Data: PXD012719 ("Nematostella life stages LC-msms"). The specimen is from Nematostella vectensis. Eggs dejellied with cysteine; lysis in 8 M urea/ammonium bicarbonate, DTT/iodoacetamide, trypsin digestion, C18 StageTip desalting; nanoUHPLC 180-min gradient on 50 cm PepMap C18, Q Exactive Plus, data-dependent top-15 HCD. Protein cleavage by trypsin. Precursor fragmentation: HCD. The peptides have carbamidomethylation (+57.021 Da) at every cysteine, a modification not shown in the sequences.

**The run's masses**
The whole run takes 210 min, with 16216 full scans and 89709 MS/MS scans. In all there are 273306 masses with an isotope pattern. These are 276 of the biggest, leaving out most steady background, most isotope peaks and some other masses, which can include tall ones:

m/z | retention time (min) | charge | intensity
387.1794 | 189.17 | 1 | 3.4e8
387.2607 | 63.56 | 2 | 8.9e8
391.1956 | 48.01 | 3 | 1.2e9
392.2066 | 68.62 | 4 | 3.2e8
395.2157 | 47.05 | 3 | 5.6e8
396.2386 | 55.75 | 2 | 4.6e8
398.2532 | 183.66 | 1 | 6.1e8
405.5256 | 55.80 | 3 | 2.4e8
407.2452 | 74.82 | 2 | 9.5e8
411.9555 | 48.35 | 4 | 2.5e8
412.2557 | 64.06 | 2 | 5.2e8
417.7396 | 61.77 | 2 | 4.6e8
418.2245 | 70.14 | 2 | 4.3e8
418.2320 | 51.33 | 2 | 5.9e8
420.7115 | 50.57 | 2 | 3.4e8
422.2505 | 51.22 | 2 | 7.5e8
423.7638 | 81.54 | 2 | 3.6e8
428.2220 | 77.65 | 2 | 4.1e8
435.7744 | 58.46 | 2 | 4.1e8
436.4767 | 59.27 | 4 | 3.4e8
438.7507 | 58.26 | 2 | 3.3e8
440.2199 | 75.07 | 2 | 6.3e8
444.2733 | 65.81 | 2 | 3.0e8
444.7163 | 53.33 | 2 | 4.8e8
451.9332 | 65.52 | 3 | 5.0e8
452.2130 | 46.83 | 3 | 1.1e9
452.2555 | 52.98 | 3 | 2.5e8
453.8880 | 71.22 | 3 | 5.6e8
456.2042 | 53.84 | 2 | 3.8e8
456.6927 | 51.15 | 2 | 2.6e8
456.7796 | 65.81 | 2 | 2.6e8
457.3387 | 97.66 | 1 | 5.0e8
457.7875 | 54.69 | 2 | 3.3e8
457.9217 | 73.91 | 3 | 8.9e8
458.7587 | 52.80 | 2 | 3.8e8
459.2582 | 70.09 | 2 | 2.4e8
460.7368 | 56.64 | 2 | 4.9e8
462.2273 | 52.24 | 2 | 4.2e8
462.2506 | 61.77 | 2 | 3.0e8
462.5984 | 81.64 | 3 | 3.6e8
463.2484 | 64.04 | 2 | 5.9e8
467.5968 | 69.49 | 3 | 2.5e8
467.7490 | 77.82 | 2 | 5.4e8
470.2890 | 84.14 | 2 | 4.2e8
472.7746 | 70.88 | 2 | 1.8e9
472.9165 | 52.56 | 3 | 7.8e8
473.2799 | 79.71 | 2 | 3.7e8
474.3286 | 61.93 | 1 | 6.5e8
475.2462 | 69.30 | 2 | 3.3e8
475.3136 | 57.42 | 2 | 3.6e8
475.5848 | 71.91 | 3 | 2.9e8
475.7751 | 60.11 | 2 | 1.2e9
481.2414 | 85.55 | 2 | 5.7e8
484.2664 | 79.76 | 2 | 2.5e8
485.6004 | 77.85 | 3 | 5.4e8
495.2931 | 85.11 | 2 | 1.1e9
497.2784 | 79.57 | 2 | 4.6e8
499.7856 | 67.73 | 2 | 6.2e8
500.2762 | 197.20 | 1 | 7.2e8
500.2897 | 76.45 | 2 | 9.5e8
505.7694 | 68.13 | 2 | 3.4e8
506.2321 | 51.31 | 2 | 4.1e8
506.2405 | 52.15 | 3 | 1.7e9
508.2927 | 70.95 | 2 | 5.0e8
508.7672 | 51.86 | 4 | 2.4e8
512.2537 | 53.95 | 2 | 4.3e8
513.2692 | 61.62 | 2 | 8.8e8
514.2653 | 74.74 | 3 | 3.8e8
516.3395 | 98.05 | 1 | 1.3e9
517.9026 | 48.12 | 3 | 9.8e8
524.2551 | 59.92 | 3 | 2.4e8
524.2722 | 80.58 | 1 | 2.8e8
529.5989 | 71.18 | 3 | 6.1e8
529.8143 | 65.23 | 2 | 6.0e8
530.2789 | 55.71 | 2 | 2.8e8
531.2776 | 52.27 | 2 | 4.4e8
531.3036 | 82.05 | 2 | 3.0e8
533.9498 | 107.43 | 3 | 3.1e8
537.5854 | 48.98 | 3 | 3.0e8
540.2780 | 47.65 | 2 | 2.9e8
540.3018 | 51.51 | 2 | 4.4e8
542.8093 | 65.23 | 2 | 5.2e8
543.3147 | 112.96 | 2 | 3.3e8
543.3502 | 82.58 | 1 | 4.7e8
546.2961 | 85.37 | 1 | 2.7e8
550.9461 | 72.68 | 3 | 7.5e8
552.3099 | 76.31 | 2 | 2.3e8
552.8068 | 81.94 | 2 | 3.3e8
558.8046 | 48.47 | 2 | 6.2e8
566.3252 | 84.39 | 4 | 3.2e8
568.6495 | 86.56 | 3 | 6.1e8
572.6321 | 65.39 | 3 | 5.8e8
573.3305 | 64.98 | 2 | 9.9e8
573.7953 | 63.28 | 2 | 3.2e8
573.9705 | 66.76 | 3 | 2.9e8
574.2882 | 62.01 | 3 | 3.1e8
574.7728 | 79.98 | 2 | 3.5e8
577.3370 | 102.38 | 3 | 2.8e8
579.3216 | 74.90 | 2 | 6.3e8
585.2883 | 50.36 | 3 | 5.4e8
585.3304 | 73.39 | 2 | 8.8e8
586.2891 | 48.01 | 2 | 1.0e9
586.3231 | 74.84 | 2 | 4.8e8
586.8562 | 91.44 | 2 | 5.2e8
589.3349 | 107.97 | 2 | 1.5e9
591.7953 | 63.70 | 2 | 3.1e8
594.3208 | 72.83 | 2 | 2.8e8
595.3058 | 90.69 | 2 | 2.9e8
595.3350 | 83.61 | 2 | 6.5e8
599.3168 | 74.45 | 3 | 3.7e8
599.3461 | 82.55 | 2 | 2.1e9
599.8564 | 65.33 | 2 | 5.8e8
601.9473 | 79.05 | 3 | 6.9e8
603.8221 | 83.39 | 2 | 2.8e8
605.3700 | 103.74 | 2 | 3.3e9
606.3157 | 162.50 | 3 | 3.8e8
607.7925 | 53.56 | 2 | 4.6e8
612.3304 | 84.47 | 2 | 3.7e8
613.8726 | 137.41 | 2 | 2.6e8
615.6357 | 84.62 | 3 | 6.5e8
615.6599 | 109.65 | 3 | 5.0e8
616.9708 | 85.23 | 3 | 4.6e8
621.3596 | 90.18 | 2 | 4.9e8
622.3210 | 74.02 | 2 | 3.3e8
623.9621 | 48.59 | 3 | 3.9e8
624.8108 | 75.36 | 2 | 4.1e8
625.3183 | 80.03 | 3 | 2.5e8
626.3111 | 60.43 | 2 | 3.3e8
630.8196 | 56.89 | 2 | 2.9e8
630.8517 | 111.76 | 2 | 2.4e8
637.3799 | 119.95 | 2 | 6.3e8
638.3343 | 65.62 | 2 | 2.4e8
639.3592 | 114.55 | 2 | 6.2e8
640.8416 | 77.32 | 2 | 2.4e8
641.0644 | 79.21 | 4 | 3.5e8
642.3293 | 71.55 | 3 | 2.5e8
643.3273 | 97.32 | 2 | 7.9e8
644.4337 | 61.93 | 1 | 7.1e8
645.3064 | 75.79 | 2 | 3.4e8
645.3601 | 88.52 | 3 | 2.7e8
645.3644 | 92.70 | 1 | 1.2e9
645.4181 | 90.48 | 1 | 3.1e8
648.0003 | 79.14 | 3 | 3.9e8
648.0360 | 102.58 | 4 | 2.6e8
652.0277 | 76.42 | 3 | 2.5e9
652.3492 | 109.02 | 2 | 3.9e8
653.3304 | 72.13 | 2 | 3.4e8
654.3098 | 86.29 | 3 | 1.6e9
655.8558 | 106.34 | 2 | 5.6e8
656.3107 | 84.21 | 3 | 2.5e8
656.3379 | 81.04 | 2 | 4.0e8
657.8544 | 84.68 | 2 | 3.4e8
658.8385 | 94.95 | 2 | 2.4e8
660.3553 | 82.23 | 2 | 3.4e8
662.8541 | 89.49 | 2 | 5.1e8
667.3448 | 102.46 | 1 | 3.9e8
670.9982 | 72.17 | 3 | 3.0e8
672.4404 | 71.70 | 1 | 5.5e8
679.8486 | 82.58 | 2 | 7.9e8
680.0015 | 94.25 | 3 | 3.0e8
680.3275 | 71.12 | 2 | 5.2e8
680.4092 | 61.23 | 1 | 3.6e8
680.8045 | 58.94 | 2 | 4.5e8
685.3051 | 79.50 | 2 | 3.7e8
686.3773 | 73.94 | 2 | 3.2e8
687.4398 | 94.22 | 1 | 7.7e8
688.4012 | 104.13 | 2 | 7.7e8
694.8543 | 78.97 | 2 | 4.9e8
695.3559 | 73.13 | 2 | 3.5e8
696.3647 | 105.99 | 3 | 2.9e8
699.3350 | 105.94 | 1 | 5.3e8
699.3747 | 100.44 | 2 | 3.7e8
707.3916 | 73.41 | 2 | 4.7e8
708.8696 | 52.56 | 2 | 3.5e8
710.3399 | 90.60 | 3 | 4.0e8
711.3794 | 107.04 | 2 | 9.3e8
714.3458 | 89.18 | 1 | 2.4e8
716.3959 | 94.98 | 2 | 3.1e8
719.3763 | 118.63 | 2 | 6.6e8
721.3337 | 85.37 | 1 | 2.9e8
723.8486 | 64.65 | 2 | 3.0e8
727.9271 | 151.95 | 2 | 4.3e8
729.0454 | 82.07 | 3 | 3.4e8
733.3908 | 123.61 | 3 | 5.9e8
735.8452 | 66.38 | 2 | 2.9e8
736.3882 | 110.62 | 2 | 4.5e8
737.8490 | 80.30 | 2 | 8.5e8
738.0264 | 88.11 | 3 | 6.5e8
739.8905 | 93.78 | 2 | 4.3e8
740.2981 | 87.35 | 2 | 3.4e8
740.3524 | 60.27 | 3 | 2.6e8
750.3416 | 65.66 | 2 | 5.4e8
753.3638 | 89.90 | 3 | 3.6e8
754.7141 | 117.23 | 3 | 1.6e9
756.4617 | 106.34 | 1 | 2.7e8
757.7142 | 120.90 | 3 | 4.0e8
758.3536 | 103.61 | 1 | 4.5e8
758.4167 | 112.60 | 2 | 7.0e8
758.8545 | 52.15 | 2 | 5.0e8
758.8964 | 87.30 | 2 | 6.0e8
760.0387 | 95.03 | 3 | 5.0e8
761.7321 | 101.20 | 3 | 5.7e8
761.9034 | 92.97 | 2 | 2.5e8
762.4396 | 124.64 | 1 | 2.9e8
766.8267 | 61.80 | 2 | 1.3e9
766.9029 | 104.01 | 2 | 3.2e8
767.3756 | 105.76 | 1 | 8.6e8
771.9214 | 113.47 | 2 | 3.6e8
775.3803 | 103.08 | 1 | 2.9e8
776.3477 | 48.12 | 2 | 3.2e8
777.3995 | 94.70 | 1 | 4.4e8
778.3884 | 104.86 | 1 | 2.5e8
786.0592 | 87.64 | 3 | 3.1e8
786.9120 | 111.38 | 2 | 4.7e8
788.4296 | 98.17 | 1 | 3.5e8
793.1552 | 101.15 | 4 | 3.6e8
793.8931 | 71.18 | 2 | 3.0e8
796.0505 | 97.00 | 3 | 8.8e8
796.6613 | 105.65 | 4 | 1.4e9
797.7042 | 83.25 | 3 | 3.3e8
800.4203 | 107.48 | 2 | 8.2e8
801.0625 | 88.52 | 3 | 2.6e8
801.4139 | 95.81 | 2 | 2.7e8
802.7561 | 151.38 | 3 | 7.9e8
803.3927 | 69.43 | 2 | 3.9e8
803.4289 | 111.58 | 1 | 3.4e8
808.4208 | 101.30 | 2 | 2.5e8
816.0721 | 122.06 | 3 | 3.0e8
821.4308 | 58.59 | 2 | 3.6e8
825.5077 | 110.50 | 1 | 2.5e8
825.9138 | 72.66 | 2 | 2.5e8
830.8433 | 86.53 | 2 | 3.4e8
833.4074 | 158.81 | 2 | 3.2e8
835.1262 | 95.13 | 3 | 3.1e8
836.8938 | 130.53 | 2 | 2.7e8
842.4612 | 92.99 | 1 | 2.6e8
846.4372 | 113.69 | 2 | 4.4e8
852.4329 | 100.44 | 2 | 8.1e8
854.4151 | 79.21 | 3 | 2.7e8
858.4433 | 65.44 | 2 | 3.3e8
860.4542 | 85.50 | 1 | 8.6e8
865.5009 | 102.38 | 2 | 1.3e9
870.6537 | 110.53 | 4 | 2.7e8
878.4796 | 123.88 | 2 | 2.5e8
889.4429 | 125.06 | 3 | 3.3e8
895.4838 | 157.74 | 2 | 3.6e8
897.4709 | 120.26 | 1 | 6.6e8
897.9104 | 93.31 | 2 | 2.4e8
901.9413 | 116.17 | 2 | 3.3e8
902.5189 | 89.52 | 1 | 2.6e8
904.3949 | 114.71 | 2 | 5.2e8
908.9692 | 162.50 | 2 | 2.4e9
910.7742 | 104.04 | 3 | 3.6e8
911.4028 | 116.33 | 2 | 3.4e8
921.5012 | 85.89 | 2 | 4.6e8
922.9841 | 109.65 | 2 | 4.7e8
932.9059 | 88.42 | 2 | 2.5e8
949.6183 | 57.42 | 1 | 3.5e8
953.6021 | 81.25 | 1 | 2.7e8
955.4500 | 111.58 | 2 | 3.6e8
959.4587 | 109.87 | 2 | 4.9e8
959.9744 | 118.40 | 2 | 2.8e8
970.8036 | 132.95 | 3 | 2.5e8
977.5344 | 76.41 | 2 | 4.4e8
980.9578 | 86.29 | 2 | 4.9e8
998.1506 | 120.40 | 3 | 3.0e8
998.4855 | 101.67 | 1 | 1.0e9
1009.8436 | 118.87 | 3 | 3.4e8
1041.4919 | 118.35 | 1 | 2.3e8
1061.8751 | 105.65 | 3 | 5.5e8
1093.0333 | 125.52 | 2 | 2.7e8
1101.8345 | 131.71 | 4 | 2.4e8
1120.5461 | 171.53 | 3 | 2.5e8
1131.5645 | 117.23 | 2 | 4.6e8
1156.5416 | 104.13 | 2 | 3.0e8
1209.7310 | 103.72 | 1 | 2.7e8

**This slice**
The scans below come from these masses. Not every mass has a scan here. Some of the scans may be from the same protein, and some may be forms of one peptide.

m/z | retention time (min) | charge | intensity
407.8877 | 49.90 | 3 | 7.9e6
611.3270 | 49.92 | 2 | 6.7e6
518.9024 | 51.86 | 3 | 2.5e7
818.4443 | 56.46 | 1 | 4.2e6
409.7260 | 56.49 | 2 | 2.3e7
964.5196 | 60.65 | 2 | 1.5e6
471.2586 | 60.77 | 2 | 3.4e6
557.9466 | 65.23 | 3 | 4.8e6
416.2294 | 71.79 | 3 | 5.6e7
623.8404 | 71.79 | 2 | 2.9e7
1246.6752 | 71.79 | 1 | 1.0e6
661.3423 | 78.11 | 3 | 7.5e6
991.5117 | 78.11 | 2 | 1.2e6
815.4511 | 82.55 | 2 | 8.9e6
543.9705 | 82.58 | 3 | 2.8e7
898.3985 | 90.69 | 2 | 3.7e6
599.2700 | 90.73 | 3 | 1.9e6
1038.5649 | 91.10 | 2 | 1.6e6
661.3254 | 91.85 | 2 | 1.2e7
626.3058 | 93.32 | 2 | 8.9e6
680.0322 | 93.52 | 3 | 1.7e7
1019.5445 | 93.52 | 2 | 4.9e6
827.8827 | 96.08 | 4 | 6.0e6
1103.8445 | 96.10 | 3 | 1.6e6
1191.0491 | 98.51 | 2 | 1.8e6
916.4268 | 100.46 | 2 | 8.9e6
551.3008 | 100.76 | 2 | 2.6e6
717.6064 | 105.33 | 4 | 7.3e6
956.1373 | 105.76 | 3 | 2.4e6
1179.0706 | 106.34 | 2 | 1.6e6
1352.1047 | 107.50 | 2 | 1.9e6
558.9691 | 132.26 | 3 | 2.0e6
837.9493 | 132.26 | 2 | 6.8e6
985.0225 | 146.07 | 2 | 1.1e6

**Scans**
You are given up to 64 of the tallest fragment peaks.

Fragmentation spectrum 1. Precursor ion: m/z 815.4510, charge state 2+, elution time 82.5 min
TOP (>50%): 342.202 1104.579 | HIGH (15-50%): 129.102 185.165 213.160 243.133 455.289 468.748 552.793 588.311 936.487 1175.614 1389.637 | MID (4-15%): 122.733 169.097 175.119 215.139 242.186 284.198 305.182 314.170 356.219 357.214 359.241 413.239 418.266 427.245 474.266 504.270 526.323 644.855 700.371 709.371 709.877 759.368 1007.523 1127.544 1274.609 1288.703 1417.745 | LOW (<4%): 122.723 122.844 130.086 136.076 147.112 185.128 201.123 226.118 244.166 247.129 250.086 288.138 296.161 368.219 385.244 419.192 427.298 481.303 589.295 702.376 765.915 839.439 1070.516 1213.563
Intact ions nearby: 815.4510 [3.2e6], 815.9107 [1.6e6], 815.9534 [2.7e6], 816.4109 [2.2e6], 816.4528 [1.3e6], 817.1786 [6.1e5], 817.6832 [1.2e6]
Suggested sequence: VIEIAPAPHLDDAIR
Confidence: 0.99
Source protein: Pyruvate carboxylase (NEMVEDRAFT_v1g178585, A7RIZ1)
Interpreted peaks:
internal-AP: 169.097
y1: 175.119
internal-IA: 185.128
a2: 185.165
b2: 213.160
internal-IE-CO: 215.139
internal-IE: 243.133
internal-EIA-H2O: 296.161
internal-EIA: 314.170
b3: 342.202
internal-IEI: 356.219
y3: 359.241
b4: 455.289
y8 2+: 468.748
y4: 474.266
y9 2+: 504.270
b5: 526.323
y10 2+: 552.793
y11 2+: 588.311
y5: 589.295
y12 2+: 644.855
y13-H2O 2+: 700.371
y6: 702.376
y13 2+: 709.371
y13 2+ iso1: 709.877
y14 2+: 765.915
y7: 839.439
y8: 936.487
y9: 1007.523
y10: 1104.579
y11: 1175.614
y12: 1288.703
y13: 1417.745

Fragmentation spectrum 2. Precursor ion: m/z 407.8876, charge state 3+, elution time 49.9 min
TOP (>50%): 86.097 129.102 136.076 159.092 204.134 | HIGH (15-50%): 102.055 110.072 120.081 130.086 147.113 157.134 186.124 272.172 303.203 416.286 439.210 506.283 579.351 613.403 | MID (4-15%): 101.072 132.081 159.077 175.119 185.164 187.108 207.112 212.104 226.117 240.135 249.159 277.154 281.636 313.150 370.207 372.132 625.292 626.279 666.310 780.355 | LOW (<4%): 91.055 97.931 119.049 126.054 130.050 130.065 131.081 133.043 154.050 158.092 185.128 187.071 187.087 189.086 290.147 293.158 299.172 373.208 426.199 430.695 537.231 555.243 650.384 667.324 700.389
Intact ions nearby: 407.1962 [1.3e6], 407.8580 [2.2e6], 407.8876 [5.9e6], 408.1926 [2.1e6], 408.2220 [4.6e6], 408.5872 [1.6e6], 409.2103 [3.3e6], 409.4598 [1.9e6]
Suggested sequence: QKADEAYLVGK
Confidence: 0.99
Source protein: Pyruvate carboxylase (NEMVEDRAFT_v1g178585, A7RIZ1)
Interpreted peaks:
imm(L/I): 86.097
a1: 101.072
imm(E): 102.055
b2-H2O 2+: 120.081
y1-H2O: 129.102
y1-NH3: 130.086
imm(Y): 136.076
y1: 147.113
internal-AD-CO: 159.077
y2-H2O: 186.124
internal-AD: 187.071
y2-NH3: 187.108
y2: 204.134
b2-NH3: 240.135
internal-YL-CO: 249.159
internal-YL: 277.154
y3: 303.203
b6-H2O 2+: 313.150
y4: 416.286
b4-NH3: 426.199
b5-NH3: 555.243
y5: 579.351
b6-H2O: 625.292
b6-NH3: 626.279
y6: 650.384

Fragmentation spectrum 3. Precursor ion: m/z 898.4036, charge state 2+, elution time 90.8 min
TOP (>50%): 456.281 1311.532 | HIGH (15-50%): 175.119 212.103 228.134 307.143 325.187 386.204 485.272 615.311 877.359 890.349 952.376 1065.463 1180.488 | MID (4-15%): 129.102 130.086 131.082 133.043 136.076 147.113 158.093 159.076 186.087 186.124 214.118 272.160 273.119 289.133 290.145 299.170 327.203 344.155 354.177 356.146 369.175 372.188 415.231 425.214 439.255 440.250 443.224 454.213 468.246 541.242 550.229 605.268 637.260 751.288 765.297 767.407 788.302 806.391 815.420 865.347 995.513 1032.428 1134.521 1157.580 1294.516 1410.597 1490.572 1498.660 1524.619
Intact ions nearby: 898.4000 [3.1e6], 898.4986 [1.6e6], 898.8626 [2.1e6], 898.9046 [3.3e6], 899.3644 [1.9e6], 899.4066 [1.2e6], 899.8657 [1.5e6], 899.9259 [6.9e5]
Suggested sequence: SALNVMDLSNNSMEDR
Confidence: 0.99
Source protein: Uncharacterized protein (NEMVEDRAFT_v1g81245, A7RHG5)
Interpreted peaks:
a2: 131.082
y1-NH3: 158.093
b2: 159.076
y1: 175.119
b3: 272.160
y2-NH3: 273.119
y2: 290.145
internal-ALN: 299.170
internal-LNV: 327.203
b4-NH3: 369.175
b4: 386.204
b5-NH3: 468.246
b5: 485.272
y4: 550.229
y5: 637.260
y7: 865.347
y8: 952.376
y9: 1065.463
y10: 1180.488
y11-NH3: 1294.516
y11: 1311.532
y12: 1410.597

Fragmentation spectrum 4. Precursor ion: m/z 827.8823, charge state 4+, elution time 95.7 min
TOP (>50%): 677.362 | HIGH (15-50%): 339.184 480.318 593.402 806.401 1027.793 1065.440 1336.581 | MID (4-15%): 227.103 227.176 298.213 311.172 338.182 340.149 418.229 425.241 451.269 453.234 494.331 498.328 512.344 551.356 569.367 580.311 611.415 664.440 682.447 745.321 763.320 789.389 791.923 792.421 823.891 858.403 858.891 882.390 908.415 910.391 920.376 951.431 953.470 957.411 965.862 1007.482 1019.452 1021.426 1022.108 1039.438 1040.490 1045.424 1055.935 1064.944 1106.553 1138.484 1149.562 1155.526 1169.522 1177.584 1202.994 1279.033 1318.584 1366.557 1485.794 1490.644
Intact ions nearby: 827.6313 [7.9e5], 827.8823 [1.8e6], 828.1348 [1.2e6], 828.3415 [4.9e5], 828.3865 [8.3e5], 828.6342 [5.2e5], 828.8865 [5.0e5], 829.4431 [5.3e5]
Suggested sequence: LLPNVSKDCEDSSFPKGDYDSFEPELYR picked at isotope +1
Confidence: 0.80
Lower-ranked matches: LLPN(deam)VSKDCEDSSFPKGDYDSFEPELYR (0.10)
Source protein: Gelsolin-like domain-containing protein (NEMVEDRAFT_v1g158484, A7RGV0)
Interpreted peaks under the best match:
internal-EP: 227.103
b2: 227.176
internal-PNV: 311.172
y2: 338.182
y5 2+: 339.184
b8-H2O 2+: 425.241
y3: 451.269
y4: 580.311
y5: 677.362
y6-NH3: 789.389
y6: 806.401
y14 2+: 858.403
y7: 953.470
y24 3+: 957.411
y26 3+: 1027.793
y8: 1040.490
y9-NH3: 1138.484
y9: 1155.526
b21-NH3 2+: 1169.522
y10: 1318.584
y12: 1490.644

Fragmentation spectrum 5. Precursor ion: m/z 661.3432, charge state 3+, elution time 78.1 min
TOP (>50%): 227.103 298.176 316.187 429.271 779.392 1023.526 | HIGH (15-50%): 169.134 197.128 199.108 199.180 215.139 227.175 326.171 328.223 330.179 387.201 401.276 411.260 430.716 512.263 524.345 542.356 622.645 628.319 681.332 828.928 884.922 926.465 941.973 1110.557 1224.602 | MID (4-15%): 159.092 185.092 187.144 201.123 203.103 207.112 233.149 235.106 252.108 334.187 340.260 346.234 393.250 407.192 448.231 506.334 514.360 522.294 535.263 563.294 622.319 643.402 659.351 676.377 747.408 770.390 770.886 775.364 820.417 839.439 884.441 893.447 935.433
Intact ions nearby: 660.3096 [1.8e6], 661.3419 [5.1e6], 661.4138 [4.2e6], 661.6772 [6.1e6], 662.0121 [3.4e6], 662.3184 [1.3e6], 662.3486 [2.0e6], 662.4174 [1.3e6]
Suggested sequence: VPEVPVHNSPSYIRPSGF
Confidence: 0.99
Source protein: Pyruvate carboxylase (NEMVEDRAFT_v1g178585, A7RIZ1)
Interpreted peaks:
a2: 169.134
internal-SP: 185.092
b2: 197.128
internal-PE-CO: 199.108
internal-PE: 227.103
internal-HN: 252.108
a3: 298.176
b3: 326.171
y6-NH3 2+: 330.179
internal-PVH: 334.187
y4: 407.192
internal-PVHN: 448.231
y9 2+: 512.263
b5: 522.294
internal-PVHNS: 535.263
y5: 563.294
y17 3+: 628.319
y6-NH3: 659.351
y6: 676.377
y12 2+: 681.332
y14-H2O 2+: 770.390
y14-NH3 2+: 770.886
y14 2+: 779.392
y15-NH3 2+: 820.417
y15 2+: 828.928
y7: 839.439
y16-H2O 2+: 884.441
y16 2+: 893.447
y8: 926.465
y17 2+: 941.973
y9: 1023.526
y10: 1110.557
y11: 1224.602

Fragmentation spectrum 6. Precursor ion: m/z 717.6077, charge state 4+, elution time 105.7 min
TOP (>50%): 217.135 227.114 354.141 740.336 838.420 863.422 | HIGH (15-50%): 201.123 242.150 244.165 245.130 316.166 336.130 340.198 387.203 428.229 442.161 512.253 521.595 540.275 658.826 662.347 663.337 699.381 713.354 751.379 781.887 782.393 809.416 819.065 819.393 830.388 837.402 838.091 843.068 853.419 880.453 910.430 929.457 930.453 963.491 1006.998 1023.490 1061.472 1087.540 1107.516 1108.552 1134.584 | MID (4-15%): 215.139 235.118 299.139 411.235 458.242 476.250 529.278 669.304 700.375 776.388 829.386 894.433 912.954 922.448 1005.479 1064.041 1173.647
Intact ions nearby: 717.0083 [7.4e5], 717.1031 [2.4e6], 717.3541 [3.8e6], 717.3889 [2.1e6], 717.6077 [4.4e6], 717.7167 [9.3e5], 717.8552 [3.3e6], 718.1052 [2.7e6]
Suggested sequence: TDHPFAAISTVYHGREPGEFLEALAH picked at isotope +2
Confidence: 0.99
Source protein: Gelsolin-like domain-containing protein (NEMVEDRAFT_v1g158484, A7RGV0)
Interpreted peaks:
internal-IS: 201.123
internal-PF-CO: 217.135
y2: 227.114
internal-HP: 235.118
internal-PF: 245.130
internal-PFA: 316.166
b3-H2O: 336.130
y3: 340.198
b3: 354.141
internal-PFAA: 387.203
y4: 411.235
b10-H2O 2+: 512.253
y14 3+: 521.595
y5: 540.275
b6: 669.304
y13 2+: 713.354
b7: 740.336
y14 2+: 781.887
y14 2+ iso1: 782.393
b22 3+: 819.065
b22 3+ iso1: 819.393
y23 3+: 838.091
y23 3+ iso1: 838.420
b8: 853.419
y15 2+: 863.422
y16 2+: 912.954
b9-H2O: 922.448
y17 2+: 963.491
y18 2+: 1006.998
b10-H2O: 1023.490
y21 2+: 1134.584

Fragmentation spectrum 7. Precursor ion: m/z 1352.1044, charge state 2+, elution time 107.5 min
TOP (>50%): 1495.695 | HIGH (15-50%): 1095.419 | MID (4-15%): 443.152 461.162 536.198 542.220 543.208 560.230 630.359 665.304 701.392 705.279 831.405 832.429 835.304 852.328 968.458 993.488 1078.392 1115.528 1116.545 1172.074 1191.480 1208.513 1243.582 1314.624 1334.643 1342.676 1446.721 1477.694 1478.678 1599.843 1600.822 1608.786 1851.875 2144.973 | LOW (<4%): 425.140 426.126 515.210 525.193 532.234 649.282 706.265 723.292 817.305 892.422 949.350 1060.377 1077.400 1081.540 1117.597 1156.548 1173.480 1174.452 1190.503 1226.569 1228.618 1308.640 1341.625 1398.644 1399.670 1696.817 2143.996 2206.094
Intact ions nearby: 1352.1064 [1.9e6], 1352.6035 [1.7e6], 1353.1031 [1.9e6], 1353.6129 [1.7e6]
Suggested sequence: SGNSDVYENEIPGGQYTNLHFQAY
Confidence: 0.99
Source protein: Pyruvate carboxylase (NEMVEDRAFT_v1g178585, A7RIZ1)
Interpreted peaks:
b5-H2O: 443.152
b5: 461.162
a6: 532.234
internal-YENE: 536.198
b6-H2O: 542.220
b6-NH3: 543.208
b6: 560.230
y5: 665.304
b7-H2O: 705.279
b7-NH3: 706.265
b7: 723.292
b8-NH3: 835.304
b8: 852.328
y7: 892.422
b9-NH3: 949.350
y8: 993.488
b10-H2O: 1077.400
b10-NH3: 1078.392
b10: 1095.419
y9: 1156.548
b11-H2O: 1190.503
b11-NH3: 1191.480
b11: 1208.513
y11: 1341.625
y12: 1398.644
y13-H2O: 1477.694
y13-NH3: 1478.678
y13: 1495.695
y14: 1608.786
y16: 1851.875
y18: 2143.996

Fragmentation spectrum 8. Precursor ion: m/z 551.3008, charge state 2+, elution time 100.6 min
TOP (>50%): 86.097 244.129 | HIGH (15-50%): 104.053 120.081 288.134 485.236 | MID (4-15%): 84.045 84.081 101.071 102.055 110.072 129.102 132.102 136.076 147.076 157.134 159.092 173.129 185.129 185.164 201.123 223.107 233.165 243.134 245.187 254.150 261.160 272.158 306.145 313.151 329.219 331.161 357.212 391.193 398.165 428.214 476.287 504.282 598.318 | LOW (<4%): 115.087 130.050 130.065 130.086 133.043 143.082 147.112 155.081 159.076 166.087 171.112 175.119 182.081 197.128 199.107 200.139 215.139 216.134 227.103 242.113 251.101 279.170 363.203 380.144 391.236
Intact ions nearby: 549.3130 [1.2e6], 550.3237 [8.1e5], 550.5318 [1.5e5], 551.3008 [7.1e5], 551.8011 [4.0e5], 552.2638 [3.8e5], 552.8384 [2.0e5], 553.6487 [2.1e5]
Suggested sequence: SGVIFIGPSPQ
Confidence: 0.99
Source protein: Pyruvate carboxylase (NEMVEDRAFT_v1g178585, A7RIZ1)
Interpreted peaks:
imm(Q-NH3): 84.045
imm(L/I): 86.097
imm(Q): 101.071
imm(F): 120.081
y1-NH3: 130.050
y1: 147.076
internal-GP: 155.081
internal-IG: 171.112
a3: 216.134
y2-NH3: 227.103
internal-IF-CO: 233.165
internal-GPS: 242.113
b3: 244.129
internal-IF: 261.160
y3-H2O: 313.151
a4: 329.219
y3: 331.161
b4: 357.212
y4: 428.214
a5: 476.287
y5: 485.236
b5: 504.282
y6: 598.318

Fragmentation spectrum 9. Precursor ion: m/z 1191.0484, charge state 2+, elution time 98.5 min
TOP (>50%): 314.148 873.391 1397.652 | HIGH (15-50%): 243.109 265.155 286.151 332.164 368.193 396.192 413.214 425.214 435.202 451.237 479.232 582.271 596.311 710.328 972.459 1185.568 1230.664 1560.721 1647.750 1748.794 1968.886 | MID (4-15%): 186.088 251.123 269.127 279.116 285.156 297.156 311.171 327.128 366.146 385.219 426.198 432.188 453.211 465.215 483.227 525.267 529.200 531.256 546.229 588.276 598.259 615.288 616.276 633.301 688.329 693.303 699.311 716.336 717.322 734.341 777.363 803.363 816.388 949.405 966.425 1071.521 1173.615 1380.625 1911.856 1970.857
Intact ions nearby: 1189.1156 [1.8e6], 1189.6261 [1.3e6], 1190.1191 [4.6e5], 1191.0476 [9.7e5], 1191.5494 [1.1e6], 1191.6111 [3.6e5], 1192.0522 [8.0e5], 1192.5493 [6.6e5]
Suggested sequence: GANAVGYTSYPDNVVYQFCQK
Confidence: 0.99
Source protein: Pyruvate carboxylase (NEMVEDRAFT_v1g178585, A7RIZ1)
Interpreted peaks:
internal-AN: 186.088
b3: 243.109
internal-NAV: 285.156
a4: 286.151
b4: 314.148
internal-PDN: 327.128
a5: 385.219
b5-NH3: 396.192
b5: 413.214
internal-PDNV: 426.198
y3: 435.202
b6-NH3: 453.211
internal-PDNVV: 525.267
y4: 582.271
b7-H2O: 615.288
b7-NH3: 616.276
b7: 633.301
internal-PDNVVY: 688.329
y5-NH3: 693.303
y5: 710.328
b8-H2O: 716.336
b8-NH3: 717.322
b8: 734.341
b9-H2O: 803.363
y6: 873.391
b10-H2O: 966.425
y7: 972.459
y8: 1071.521
y9: 1185.568
y11-NH3: 1380.625
y11: 1397.652
y12: 1560.721
y13: 1647.750
y14: 1748.794
y15: 1911.856
y16: 1968.886

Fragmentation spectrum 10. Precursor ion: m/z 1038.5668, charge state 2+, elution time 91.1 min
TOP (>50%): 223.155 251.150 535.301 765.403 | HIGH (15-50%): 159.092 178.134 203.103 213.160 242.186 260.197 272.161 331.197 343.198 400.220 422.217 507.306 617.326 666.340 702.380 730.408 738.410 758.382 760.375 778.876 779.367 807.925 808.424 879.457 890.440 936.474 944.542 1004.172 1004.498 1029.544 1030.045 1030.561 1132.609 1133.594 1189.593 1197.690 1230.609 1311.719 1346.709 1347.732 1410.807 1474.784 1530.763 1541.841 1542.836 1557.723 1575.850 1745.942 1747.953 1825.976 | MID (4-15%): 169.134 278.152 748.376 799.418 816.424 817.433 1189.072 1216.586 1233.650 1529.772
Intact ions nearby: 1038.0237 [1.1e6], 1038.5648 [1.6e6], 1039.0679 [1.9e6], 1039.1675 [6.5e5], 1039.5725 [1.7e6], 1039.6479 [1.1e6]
Suggested sequence: HIGNIMVNGPVTLGATGLKPS
Confidence: 0.99
Source protein: Pyruvate carboxylase (NEMVEDRAFT_v1g178585, A7RIZ1)
Interpreted peaks:
y2: 203.103
a2: 223.155
internal-LK: 242.186
b2: 251.150
internal-TLG: 272.161
y3: 331.197
internal-TLGA: 343.198
b4: 422.217
a5: 507.306
b5: 535.301
b12 2+: 617.326
b6: 666.340
b14 2+: 702.380
y8: 730.408
b7-NH3: 748.376
b7: 765.403
b17-H2O 2+: 807.925
b17-NH3 2+: 808.424
b8: 879.457
b9: 936.474
y10: 944.542
precursor-H2O 2+: 1029.544
precursor-NH3 2+: 1030.045
b11: 1132.609
y13: 1197.690
b12: 1233.650
y14: 1311.719
b13: 1346.709
y15: 1410.807
b15: 1474.784
y16: 1541.841
y16 iso1: 1542.836
b16: 1575.850
b18: 1745.942
y19: 1825.976

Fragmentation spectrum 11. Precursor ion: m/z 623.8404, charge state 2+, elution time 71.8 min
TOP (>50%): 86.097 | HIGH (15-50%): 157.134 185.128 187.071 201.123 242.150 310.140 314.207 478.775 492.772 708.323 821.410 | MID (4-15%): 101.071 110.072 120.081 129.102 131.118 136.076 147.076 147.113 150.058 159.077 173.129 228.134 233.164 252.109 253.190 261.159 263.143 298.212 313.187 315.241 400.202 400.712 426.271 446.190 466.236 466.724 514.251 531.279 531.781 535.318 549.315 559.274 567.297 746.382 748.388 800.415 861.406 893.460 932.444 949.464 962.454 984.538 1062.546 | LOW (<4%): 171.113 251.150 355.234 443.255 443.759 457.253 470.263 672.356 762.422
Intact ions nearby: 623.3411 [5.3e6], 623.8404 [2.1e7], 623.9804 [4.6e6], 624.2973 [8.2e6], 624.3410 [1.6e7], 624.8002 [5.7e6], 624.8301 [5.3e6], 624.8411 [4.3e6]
Suggested sequence: LALQIGHNHLM
Confidence: 0.99
Source protein: Gelsolin-like domain-containing protein (NEMVEDRAFT_v1g158484, A7RGV0)
Interpreted peaks:
imm(L/I): 86.097
imm(Q): 101.071
imm(H): 110.072
y1: 150.058
a2: 157.134
internal-IG: 171.113
b2: 185.128
internal-LQ: 242.150
internal-HL: 251.150
internal-HN: 252.109
y2: 263.143
b3: 298.212
internal-ALQ: 313.187
internal-LQI: 355.234
y3: 400.202
b4: 426.271
internal-GHNH: 446.190
y8-NH3 2+: 466.724
b9 2+: 492.772
y9 2+: 531.781
b10 2+: 549.315
y10 2+: 567.297
y6: 708.323
y7: 821.410
y8-NH3: 932.444
y8: 949.464
b9: 984.538
y9: 1062.546

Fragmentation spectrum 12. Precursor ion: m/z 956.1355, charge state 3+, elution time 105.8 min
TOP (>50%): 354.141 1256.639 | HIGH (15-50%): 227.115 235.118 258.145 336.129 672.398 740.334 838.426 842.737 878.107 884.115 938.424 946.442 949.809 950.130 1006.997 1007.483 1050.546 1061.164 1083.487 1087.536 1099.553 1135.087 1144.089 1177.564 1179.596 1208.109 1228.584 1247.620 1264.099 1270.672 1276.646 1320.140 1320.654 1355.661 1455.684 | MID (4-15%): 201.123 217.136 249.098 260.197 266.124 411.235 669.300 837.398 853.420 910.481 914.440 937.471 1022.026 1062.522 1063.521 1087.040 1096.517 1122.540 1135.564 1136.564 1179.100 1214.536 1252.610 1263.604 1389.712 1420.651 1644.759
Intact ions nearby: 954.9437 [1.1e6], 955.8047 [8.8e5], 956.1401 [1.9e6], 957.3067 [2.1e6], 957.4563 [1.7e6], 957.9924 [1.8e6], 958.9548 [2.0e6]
Suggested sequence: TDHPFAAISTVYHGREPGEFLEALAH picked at isotope +1
Confidence: 0.90
Source protein: Gelsolin-like domain-containing protein (NEMVEDRAFT_v1g158484, A7RGV0)
Interpreted peaks:
y2: 227.115
b3-H2O: 336.129
b3: 354.141
y4: 411.235
b6: 669.300
b7: 740.334
b8: 853.420
precursor-H2O 3+: 949.809
precursor-NH3 3+: 950.130
y18 2+: 1006.997
y19 2+: 1063.521
b11-H2O: 1122.540
y22 2+: 1208.109
y23-H2O 2+: 1247.620
y23 2+: 1256.639
b23 2+: 1263.604
b23 2+ iso1: 1264.099
b24 2+: 1320.140
b25 2+: 1355.661

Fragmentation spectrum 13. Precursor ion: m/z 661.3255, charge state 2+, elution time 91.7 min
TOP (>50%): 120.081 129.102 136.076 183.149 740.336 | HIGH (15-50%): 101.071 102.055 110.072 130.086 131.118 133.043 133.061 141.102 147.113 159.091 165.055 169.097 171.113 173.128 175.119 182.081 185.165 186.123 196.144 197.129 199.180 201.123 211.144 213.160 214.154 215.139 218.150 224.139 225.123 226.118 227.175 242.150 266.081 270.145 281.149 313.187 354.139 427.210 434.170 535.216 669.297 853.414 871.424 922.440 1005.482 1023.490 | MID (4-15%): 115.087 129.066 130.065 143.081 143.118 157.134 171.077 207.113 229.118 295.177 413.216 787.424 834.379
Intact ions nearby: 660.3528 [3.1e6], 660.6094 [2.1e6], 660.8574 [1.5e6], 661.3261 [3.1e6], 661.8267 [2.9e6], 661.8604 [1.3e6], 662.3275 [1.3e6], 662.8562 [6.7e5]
Suggested sequence: TDHPFAAISTVY
Confidence: 0.99
Source protein: Gelsolin-like domain-containing protein (NEMVEDRAFT_v1g158484, A7RGV0)
Interpreted peaks:
imm(H): 110.072
imm(F): 120.081
imm(Y): 136.076
y1: 182.081
y2: 281.149
b3: 354.139
b8 2+: 427.210
b6: 669.297
b7: 740.336
b8: 853.414
b9-H2O: 922.440
b10-H2O: 1023.490

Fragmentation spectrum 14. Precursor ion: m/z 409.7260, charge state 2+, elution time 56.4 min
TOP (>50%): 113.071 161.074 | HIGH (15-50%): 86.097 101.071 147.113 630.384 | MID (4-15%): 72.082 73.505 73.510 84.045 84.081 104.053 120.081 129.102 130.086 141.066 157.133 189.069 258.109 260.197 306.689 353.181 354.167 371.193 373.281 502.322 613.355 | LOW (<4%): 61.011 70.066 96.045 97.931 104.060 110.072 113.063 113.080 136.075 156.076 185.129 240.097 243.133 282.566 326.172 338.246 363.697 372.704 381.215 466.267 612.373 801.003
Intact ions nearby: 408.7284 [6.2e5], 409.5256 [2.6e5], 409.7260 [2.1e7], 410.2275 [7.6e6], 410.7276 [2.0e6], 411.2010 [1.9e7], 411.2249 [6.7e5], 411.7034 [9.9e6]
Suggested sequence: GMQEILK
Confidence: 0.99
Source protein: Gelsolin-like domain-containing protein (NEMVEDRAFT_v1g158484, A7RGV0)
Interpreted peaks:
imm(E-H2O): 84.045
imm(K-NH3): 84.081
imm(L/I): 86.097
imm(Q): 101.071
imm(M): 104.053
y1-H2O: 129.102
y1-NH3: 130.086
y1: 147.113
a2: 161.074
b2: 189.069
internal-QE-H2O: 240.097
internal-EI: 243.133
internal-QE: 258.109
y2: 260.197
y5-H2O 2+: 306.689
internal-QEI-H2O: 353.181
internal-QEI: 371.193
y6-NH3 2+: 372.704
y3: 373.281
y6 2+: 381.215
y4: 502.322
y5-H2O: 612.373
y5-NH3: 613.355
y5: 630.384

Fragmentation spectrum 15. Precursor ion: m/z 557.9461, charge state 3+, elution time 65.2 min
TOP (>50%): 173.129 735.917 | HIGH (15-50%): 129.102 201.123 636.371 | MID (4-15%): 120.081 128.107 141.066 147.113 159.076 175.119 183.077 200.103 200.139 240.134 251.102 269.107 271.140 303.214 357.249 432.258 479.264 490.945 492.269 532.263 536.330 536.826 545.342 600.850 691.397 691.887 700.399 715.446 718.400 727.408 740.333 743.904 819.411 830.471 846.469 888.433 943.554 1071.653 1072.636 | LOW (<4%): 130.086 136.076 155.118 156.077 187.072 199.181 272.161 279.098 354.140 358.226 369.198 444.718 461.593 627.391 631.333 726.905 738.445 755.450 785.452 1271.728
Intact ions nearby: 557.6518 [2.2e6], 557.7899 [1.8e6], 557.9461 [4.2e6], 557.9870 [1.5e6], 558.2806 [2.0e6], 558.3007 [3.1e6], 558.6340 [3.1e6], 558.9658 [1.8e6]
Against scan 13, the neutral mass is about 350.18 Da heavier. Shared peaks include scan 13's b3 and b7. Shifted by that mass: that scan's y1 to 532.263 (y4 here), y2 to 631.333 (y5 here).
Suggested sequence: TDHPFAAISTVYHGR
Confidence: 0.90
Source protein: Gelsolin-like domain-containing protein (NEMVEDRAFT_v1g158484, A7RGV0)
Interpreted peaks:
imm(F): 120.081
imm(Y): 136.076
y1: 175.119
b3: 354.140
y3: 369.198
y4: 532.263
y5: 631.333
b7: 740.333
y7: 819.411
Likely interfering peptide: TVAQAEKLDGLLEKR (3+), giving b2 201.123, b3 272.161, y2 303.214, y3 432.258, y4 545.342, y6 715.446, y7 830.471, y8 943.554, y9 1071.653, y11 1271.728

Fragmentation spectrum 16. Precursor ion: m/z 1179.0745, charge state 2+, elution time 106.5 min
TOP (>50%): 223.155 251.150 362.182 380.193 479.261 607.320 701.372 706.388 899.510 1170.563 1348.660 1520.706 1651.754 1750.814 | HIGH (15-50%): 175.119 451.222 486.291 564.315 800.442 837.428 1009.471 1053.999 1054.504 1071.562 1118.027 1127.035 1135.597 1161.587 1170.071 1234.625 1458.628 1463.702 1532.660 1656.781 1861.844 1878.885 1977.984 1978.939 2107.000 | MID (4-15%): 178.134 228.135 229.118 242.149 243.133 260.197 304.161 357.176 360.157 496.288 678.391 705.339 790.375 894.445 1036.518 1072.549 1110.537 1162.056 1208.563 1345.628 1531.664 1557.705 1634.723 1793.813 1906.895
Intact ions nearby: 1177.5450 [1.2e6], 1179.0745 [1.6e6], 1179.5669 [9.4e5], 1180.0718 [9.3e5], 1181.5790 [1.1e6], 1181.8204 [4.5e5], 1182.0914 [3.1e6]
Suggested sequence: HIEVQVMGDNYGDVVHLFER
Confidence: 0.99
Source protein: Pyruvate carboxylase (NEMVEDRAFT_v1g178585, A7RIZ1)
Interpreted peaks:
y1: 175.119
a2: 223.155
internal-VQ: 228.135
internal-EV: 229.118
internal-IE: 243.133
b2: 251.150
y2: 304.161
internal-EVQ: 357.176
b3-H2O: 362.182
b3: 380.193
y3: 451.222
b4: 479.261
y4: 564.315
b5: 607.320
a6: 678.391
y5: 701.372
b6: 706.388
y6: 800.442
b7: 837.428
b8: 894.445
y7: 899.510
b9: 1009.471
y18 2+: 1053.999
y18 2+ iso1: 1054.504
y9: 1071.562
y19 2+: 1110.537
precursor-H2O 2+: 1170.071
precursor-NH3 2+: 1170.563
y10: 1234.625
y11: 1348.660
b13: 1458.628
y12: 1463.702
y13: 1520.706
b14: 1557.705
y14-NH3: 1634.723
y14: 1651.754
b15: 1656.781
y15: 1750.814
b16: 1793.813
y16-NH3: 1861.844
y16: 1878.885
b17: 1906.895
y18: 2107.000

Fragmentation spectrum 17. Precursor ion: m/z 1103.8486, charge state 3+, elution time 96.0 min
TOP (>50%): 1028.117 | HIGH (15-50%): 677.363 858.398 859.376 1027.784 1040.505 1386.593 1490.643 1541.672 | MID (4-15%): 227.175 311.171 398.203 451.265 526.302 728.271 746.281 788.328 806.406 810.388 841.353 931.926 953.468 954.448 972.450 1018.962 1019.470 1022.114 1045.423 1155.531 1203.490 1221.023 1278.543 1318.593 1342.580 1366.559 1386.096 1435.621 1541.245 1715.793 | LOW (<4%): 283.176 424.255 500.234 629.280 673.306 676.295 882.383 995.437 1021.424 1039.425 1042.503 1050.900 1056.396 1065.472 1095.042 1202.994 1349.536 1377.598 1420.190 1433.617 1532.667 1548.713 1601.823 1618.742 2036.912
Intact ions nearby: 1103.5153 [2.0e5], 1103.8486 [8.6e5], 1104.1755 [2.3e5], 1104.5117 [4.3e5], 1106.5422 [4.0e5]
Suggested sequence: LLPNVSKDCEDSSFPKGDYDSFEPELYR picked at isotope +2
Confidence: 0.70
Lower-ranked matches: LLPN(deam)VSKDCEDSSFPKGDYDSFEPELYR picked at isotope +1 (0.30)
Source protein: Gelsolin-like domain-containing protein (NEMVEDRAFT_v1g158484, A7RGV0)
Interpreted peaks under the best match:
b2: 227.175
internal-PKG: 283.176
internal-PNV: 311.171
internal-PNVS: 398.203
internal-LPNV: 424.255
y3: 451.265
internal-PNVSK: 526.302
internal-PKGDYD: 676.295
y5: 677.363
y6: 806.406
y14 2+: 858.398
y15 2+: 931.926
y7: 953.468
y25 3+: 995.437
y17 2+: 1018.962
y17 2+ iso1: 1019.470
y26 3+: 1027.784
y26 3+ iso1: 1028.117
y8: 1040.505
y9: 1155.531
y20 2+: 1221.023
y21 2+: 1278.543
y10: 1318.593
y22 2+: 1342.580
y23-NH3 2+: 1377.598
y23 2+: 1386.096
y23 2+ iso1: 1386.593
y11: 1433.617
y24 2+: 1435.621
y12: 1490.643
y26-NH3 2+: 1532.667
y13: 1618.742
y14: 1715.793
y17: 2036.912

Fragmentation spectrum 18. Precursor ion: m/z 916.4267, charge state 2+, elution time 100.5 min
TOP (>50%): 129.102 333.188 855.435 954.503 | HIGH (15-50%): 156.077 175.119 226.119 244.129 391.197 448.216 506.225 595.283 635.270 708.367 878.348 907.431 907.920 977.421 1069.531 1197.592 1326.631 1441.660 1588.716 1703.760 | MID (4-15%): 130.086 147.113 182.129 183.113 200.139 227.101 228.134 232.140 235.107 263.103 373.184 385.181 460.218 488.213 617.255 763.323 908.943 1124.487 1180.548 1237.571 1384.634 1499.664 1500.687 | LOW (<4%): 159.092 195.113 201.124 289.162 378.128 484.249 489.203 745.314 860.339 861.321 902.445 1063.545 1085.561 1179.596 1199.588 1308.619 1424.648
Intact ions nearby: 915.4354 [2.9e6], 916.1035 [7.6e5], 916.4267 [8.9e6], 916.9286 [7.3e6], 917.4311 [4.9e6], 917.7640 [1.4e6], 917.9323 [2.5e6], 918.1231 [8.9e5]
Suggested sequence: KDFDEQDVFLFDTGR
Confidence: 0.99
Source protein: Gelsolin-like domain-containing protein (NEMVEDRAFT_v1g158484, A7RGV0)
Interpreted peaks:
y1: 175.119
b2-H2O: 226.119
b2-NH3: 227.101
y2: 232.140
internal-DF-CO: 235.107
b2: 244.129
internal-DF: 263.103
y3: 333.188
b3-H2O: 373.184
internal-DFD: 378.128
b3: 391.197
y4: 448.216
b4-H2O: 488.213
b4-NH3: 489.203
b4: 506.225
y5: 595.283
b5-H2O: 617.255
b5: 635.270
y6: 708.367
b6-H2O: 745.314
b6: 763.323
y7: 855.435
b7-H2O: 860.339
b7-NH3: 861.321
b7: 878.348
precursor-H2O 2+: 907.431
precursor-NH3 2+: 907.920
y8: 954.503
b8: 977.421
y9: 1069.531
b9: 1124.487
y10: 1197.592
b10: 1237.571
y11-H2O: 1308.619
y11: 1326.631
b11: 1384.634
y12: 1441.660
b12: 1499.664
y13: 1588.716
y14: 1703.760

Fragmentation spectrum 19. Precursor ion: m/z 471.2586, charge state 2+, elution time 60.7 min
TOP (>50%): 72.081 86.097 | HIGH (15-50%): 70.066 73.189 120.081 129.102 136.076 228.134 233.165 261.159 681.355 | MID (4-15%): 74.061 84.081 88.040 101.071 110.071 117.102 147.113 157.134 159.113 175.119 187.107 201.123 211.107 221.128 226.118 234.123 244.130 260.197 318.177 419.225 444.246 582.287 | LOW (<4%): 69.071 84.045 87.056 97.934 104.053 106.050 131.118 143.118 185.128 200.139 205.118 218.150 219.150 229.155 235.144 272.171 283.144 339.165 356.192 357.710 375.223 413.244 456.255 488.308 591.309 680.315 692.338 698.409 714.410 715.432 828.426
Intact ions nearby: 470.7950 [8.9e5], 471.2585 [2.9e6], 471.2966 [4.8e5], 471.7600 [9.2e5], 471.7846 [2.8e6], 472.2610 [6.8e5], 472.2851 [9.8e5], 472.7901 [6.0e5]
Suggested sequence: LFVYTGNK
Confidence: 0.99
Source protein: Gelsolin-like domain-containing protein (NEMVEDRAFT_v1g158484, A7RGV0)
Interpreted peaks:
imm(V): 72.081
imm(T): 74.061
imm(K-NH3): 84.081
imm(L/I): 86.097
imm(N): 87.056
imm(F): 120.081
y1-H2O: 129.102
imm(Y): 136.076
y1: 147.113
a2: 233.165
y2-NH3: 244.130
b2: 261.159
y3: 318.177
y4: 419.225
y5: 582.287
b6: 681.355
y7: 828.426

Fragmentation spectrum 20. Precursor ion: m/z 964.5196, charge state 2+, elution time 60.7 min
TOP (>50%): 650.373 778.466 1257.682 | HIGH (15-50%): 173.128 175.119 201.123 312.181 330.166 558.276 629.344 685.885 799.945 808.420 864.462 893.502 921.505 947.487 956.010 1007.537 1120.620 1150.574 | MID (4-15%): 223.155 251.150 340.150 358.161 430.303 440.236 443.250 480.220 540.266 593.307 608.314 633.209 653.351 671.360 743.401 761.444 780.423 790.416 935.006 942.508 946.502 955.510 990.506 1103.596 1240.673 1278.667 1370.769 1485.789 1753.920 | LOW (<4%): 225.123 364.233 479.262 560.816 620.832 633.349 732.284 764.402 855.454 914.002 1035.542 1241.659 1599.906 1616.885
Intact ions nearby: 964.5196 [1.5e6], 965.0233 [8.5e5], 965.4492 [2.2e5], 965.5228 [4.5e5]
Suggested sequence: TVELDIHLNDKPIQHR
Confidence: 0.99
Source protein: Gelsolin-like domain-containing protein (NEMVEDRAFT_v1g158484, A7RGV0)
Interpreted peaks:
a2: 173.128
y1: 175.119
b2: 201.123
internal-IH-CO: 223.155
internal-IH: 251.150
y2: 312.181
b3: 330.166
internal-ELD-H2O: 340.150
internal-ELD: 358.161
internal-IHL: 364.233
y3: 440.236
b4: 443.250
internal-LDIH: 479.262
internal-HLND: 480.220
b5-H2O: 540.266
b5: 558.276
y9 2+: 560.816
y10-NH3 2+: 620.832
y10 2+: 629.344
y5-NH3: 633.349
y5: 650.373
b6-H2O: 653.351
b6: 671.360
y11 2+: 685.885
y12 2+: 743.401
y6-NH3: 761.444
y6: 778.466
a7: 780.423
b7-H2O: 790.416
y13 2+: 799.945
b7: 808.420
y14-H2O 2+: 855.454
y14 2+: 864.462
y7: 893.502
y15 2+: 914.002
b8: 921.505
precursor-H2O 2+: 955.510
precursor-NH3 2+: 956.010
y8-NH3: 990.506
y8: 1007.537
b9: 1035.542
y9-NH3: 1103.596
y9: 1120.620
b10: 1150.574
y10: 1257.682
b11: 1278.667
y11: 1370.769
y12: 1485.789
b15: 1753.920

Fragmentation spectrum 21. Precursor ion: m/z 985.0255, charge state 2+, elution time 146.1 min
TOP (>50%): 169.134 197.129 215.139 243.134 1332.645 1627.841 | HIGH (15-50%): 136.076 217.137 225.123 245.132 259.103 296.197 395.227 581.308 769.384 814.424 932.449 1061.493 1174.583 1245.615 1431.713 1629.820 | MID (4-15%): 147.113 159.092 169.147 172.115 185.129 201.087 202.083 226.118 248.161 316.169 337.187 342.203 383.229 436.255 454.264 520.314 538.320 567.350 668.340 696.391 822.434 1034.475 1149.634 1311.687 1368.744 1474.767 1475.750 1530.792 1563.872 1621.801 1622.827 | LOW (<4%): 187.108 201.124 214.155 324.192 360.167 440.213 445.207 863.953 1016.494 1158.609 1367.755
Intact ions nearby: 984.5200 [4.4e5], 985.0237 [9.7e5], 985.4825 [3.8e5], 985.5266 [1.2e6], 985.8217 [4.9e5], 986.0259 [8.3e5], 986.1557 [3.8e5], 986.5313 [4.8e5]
Suggested sequence: ELVPVVSALEYTSWFTK
Confidence: 0.90
Source protein: Uncharacterized protein (NEMVEDRAFT_v1g81245, A7RHG5)
Interpreted peaks:
imm(Y): 136.076
y1: 147.113
imm(W): 159.092
internal-VP-CO: 169.134
internal-AL: 185.129
internal-VS: 187.108
internal-VP: 197.129
a2: 215.139
b2-H2O: 225.123
b2: 243.134
y2: 248.161
internal-VPV: 296.197
b3-H2O: 324.192
b3: 342.203
internal-PVVS: 383.229
y3: 395.227
internal-PVVSA: 454.264
b5-H2O: 520.314
b5: 538.320
internal-PVVSAL: 567.350
y4: 581.308
y5: 668.340
y6: 769.384
y14 2+: 814.424
y15 2+: 863.953
y7: 932.449
y8: 1061.493
y9: 1174.583
y10: 1245.615
y11: 1332.645
y12: 1431.713
y13: 1530.792
y14: 1627.841

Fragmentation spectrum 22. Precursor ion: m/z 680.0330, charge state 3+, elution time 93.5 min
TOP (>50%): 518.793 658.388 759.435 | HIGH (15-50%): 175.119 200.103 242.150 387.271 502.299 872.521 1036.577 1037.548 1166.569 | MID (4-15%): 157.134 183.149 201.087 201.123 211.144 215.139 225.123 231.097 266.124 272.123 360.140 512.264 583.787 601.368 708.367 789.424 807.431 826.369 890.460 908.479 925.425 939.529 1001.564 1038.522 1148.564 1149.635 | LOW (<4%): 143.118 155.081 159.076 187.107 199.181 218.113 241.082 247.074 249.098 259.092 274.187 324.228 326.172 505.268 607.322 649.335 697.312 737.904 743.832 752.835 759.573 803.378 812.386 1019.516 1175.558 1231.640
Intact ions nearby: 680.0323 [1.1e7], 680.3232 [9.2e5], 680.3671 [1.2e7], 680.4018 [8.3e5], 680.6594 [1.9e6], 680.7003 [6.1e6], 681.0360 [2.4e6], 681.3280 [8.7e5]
Suggested sequence: LQVEHTVTEEITGVDLVR
Confidence: 0.99
Source protein: Pyruvate carboxylase (NEMVEDRAFT_v1g178585, A7RIZ1)
Interpreted peaks:
internal-TG: 159.076
y1: 175.119
internal-TV: 201.123
internal-IT: 215.139
b2-NH3: 225.123
internal-TE: 231.097
internal-EE-H2O: 241.082
b2: 242.150
internal-EE: 259.092
internal-GVD: 272.123
y2: 274.187
internal-TEE: 360.140
y3: 387.271
y4: 502.299
b10 2+: 583.787
y5: 601.368
b5: 607.322
y6: 658.388
b6: 708.367
y7: 759.435
b7-H2O: 789.424
b7: 807.431
y8: 872.521
b8: 908.479
y9: 1001.564
b9-H2O: 1019.516
b10-H2O: 1148.564
b10: 1166.569

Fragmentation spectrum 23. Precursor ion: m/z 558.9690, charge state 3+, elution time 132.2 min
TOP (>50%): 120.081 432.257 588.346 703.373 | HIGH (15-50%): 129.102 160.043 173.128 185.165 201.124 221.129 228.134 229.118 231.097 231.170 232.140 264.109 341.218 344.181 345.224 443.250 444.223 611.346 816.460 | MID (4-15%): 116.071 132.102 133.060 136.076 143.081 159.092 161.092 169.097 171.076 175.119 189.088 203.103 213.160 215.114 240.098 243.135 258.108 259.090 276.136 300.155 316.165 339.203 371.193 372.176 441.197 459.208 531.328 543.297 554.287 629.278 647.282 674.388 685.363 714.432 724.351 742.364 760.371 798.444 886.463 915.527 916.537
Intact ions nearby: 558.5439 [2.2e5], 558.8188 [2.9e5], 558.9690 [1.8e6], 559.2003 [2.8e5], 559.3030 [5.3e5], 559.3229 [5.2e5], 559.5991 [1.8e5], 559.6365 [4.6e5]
Suggested sequence: STSIEELVLDGVSLGR
Confidence: 0.99
Source protein: Uncharacterized protein (NEMVEDRAFT_v1g81245, A7RHG5)
Interpreted peaks:
a2: 161.092
b2-H2O: 171.076
internal-SI-CO: 173.128
y1: 175.119
internal-LV-CO: 185.165
b2: 189.088
internal-SI: 201.124
internal-LV: 213.160
y2-NH3: 215.114
internal-LD: 229.118
internal-EE-CO: 231.097
y2: 232.140
internal-IE: 243.135
b3-H2O: 258.108
internal-EE: 259.090
y3: 345.224
b4-H2O: 371.193
internal-IEE: 372.176
y4: 432.257
internal-SIEE: 459.208
y5: 531.328
y6: 588.346
b6-H2O: 629.278
b6: 647.282
y7-H2O: 685.363
y7: 703.373
b7-H2O: 742.364
b7: 760.371
y8-H2O: 798.444
y8: 816.460
y9: 915.527

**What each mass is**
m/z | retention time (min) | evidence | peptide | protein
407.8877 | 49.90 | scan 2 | QKADEAYLVGK | Pyruvate carboxylase (A7RIZ1)
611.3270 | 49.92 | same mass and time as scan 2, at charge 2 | QKADEAYLVGK | Pyruvate carboxylase (A7RIZ1)
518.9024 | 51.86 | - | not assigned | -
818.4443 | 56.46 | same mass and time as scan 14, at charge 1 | GMQEILK | Gelsolin-like domain-containing protein (A7RGV0)
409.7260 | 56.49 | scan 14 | GMQEILK | Gelsolin-like domain-containing protein (A7RGV0)
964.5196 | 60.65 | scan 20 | TVELDIHLNDKPIQHR | Gelsolin-like domain-containing protein (A7RGV0)
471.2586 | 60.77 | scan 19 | LFVYTGNK | Gelsolin-like domain-containing protein (A7RGV0)
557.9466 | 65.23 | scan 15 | TDHPFAAISTVYHGR | Gelsolin-like domain-containing protein (A7RGV0)
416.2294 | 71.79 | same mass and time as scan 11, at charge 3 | LALQIGHNHLM | Gelsolin-like domain-containing protein (A7RGV0)
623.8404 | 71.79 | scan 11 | LALQIGHNHLM | Gelsolin-like domain-containing protein (A7RGV0)
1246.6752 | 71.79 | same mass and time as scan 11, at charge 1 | LALQIGHNHLM | Gelsolin-like domain-containing protein (A7RGV0)
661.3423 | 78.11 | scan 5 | VPEVPVHNSPSYIRPSGF | Pyruvate carboxylase (A7RIZ1)
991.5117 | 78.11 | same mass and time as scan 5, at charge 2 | VPEVPVHNSPSYIRPSGF | Pyruvate carboxylase (A7RIZ1)
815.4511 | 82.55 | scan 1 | VIEIAPAPHLDDAIR | Pyruvate carboxylase (A7RIZ1)
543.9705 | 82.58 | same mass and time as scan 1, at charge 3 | VIEIAPAPHLDDAIR | Pyruvate carboxylase (A7RIZ1)
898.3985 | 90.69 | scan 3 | SALNVMDLSNNSMEDR | Uncharacterized protein (A7RHG5)
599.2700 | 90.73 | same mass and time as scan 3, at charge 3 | SALNVMDLSNNSMEDR | Uncharacterized protein (A7RHG5)
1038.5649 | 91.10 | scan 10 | HIGNIMVNGPVTLGATGLKPS | Pyruvate carboxylase (A7RIZ1)
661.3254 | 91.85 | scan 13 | TDHPFAAISTVY | Gelsolin-like domain-containing protein (A7RGV0)
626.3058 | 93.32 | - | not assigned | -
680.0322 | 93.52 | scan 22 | LQVEHTVTEEITGVDLVR | Pyruvate carboxylase (A7RIZ1)
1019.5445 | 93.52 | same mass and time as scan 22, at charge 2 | LQVEHTVTEEITGVDLVR | Pyruvate carboxylase (A7RIZ1)
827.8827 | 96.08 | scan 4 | LLPNVSKDCEDSSFPKGDYDSFEPELYR picked at isotope +1 (uncertain) | Gelsolin-like domain-containing protein (A7RGV0)
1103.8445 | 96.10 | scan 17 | LLPNVSKDCEDSSFPKGDYDSFEPELYR picked at isotope +2 (uncertain) | Gelsolin-like domain-containing protein (A7RGV0)
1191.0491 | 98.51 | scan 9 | GANAVGYTSYPDNVVYQFCQK | Pyruvate carboxylase (A7RIZ1)
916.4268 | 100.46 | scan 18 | KDFDEQDVFLFDTGR | Gelsolin-like domain-containing protein (A7RGV0)
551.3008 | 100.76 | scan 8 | SGVIFIGPSPQ | Pyruvate carboxylase (A7RIZ1)
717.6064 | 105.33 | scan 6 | TDHPFAAISTVYHGREPGEFLEALAH picked at isotope +2 | Gelsolin-like domain-containing protein (A7RGV0)
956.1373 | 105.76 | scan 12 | TDHPFAAISTVYHGREPGEFLEALAH picked at isotope +1 | Gelsolin-like domain-containing protein (A7RGV0)
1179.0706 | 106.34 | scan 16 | HIEVQVMGDNYGDVVHLFER | Pyruvate carboxylase (A7RIZ1)
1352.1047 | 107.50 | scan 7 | SGNSDVYENEIPGGQYTNLHFQAY | Pyruvate carboxylase (A7RIZ1)
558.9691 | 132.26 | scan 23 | STSIEELVLDGVSLGR | Uncharacterized protein (A7RHG5)
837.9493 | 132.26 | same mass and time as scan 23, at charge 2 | STSIEELVLDGVSLGR | Uncharacterized protein (A7RHG5)
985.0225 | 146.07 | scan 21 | ELVPVVSALEYTSWFTK | Uncharacterized protein (A7RHG5)

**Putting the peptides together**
- Scans 1, 2, 5, 7, 8, 9, 10, 16 and 22: 9 peptides of Pyruvate carboxylase (NEMVEDRAFT_v1g178585, A7RIZ1). These scans cover residues 91-101, 147-157, 257-276, 287-301, 342-359, 516-536, 542-559, 663-683 and 874-897 of its 1200 residues.
- Scans 3, 21 and 23: 3 peptides of Uncharacterized protein (NEMVEDRAFT_v1g81245, A7RHG5). These scans cover residues 45-61, 84-99 and 115-130 of its 131 residues.
- Scans 4, 6, 11, 12, 13, 14, 15, 17, 18, 19 and 20: 9 peptides of Gelsolin-like domain-containing protein (NEMVEDRAFT_v1g158484, A7RGV0). These scans cover residues 113-128, 221-227, 255-282, 303-317, 319-326, 334-344 and 346-371 of its 371 residues.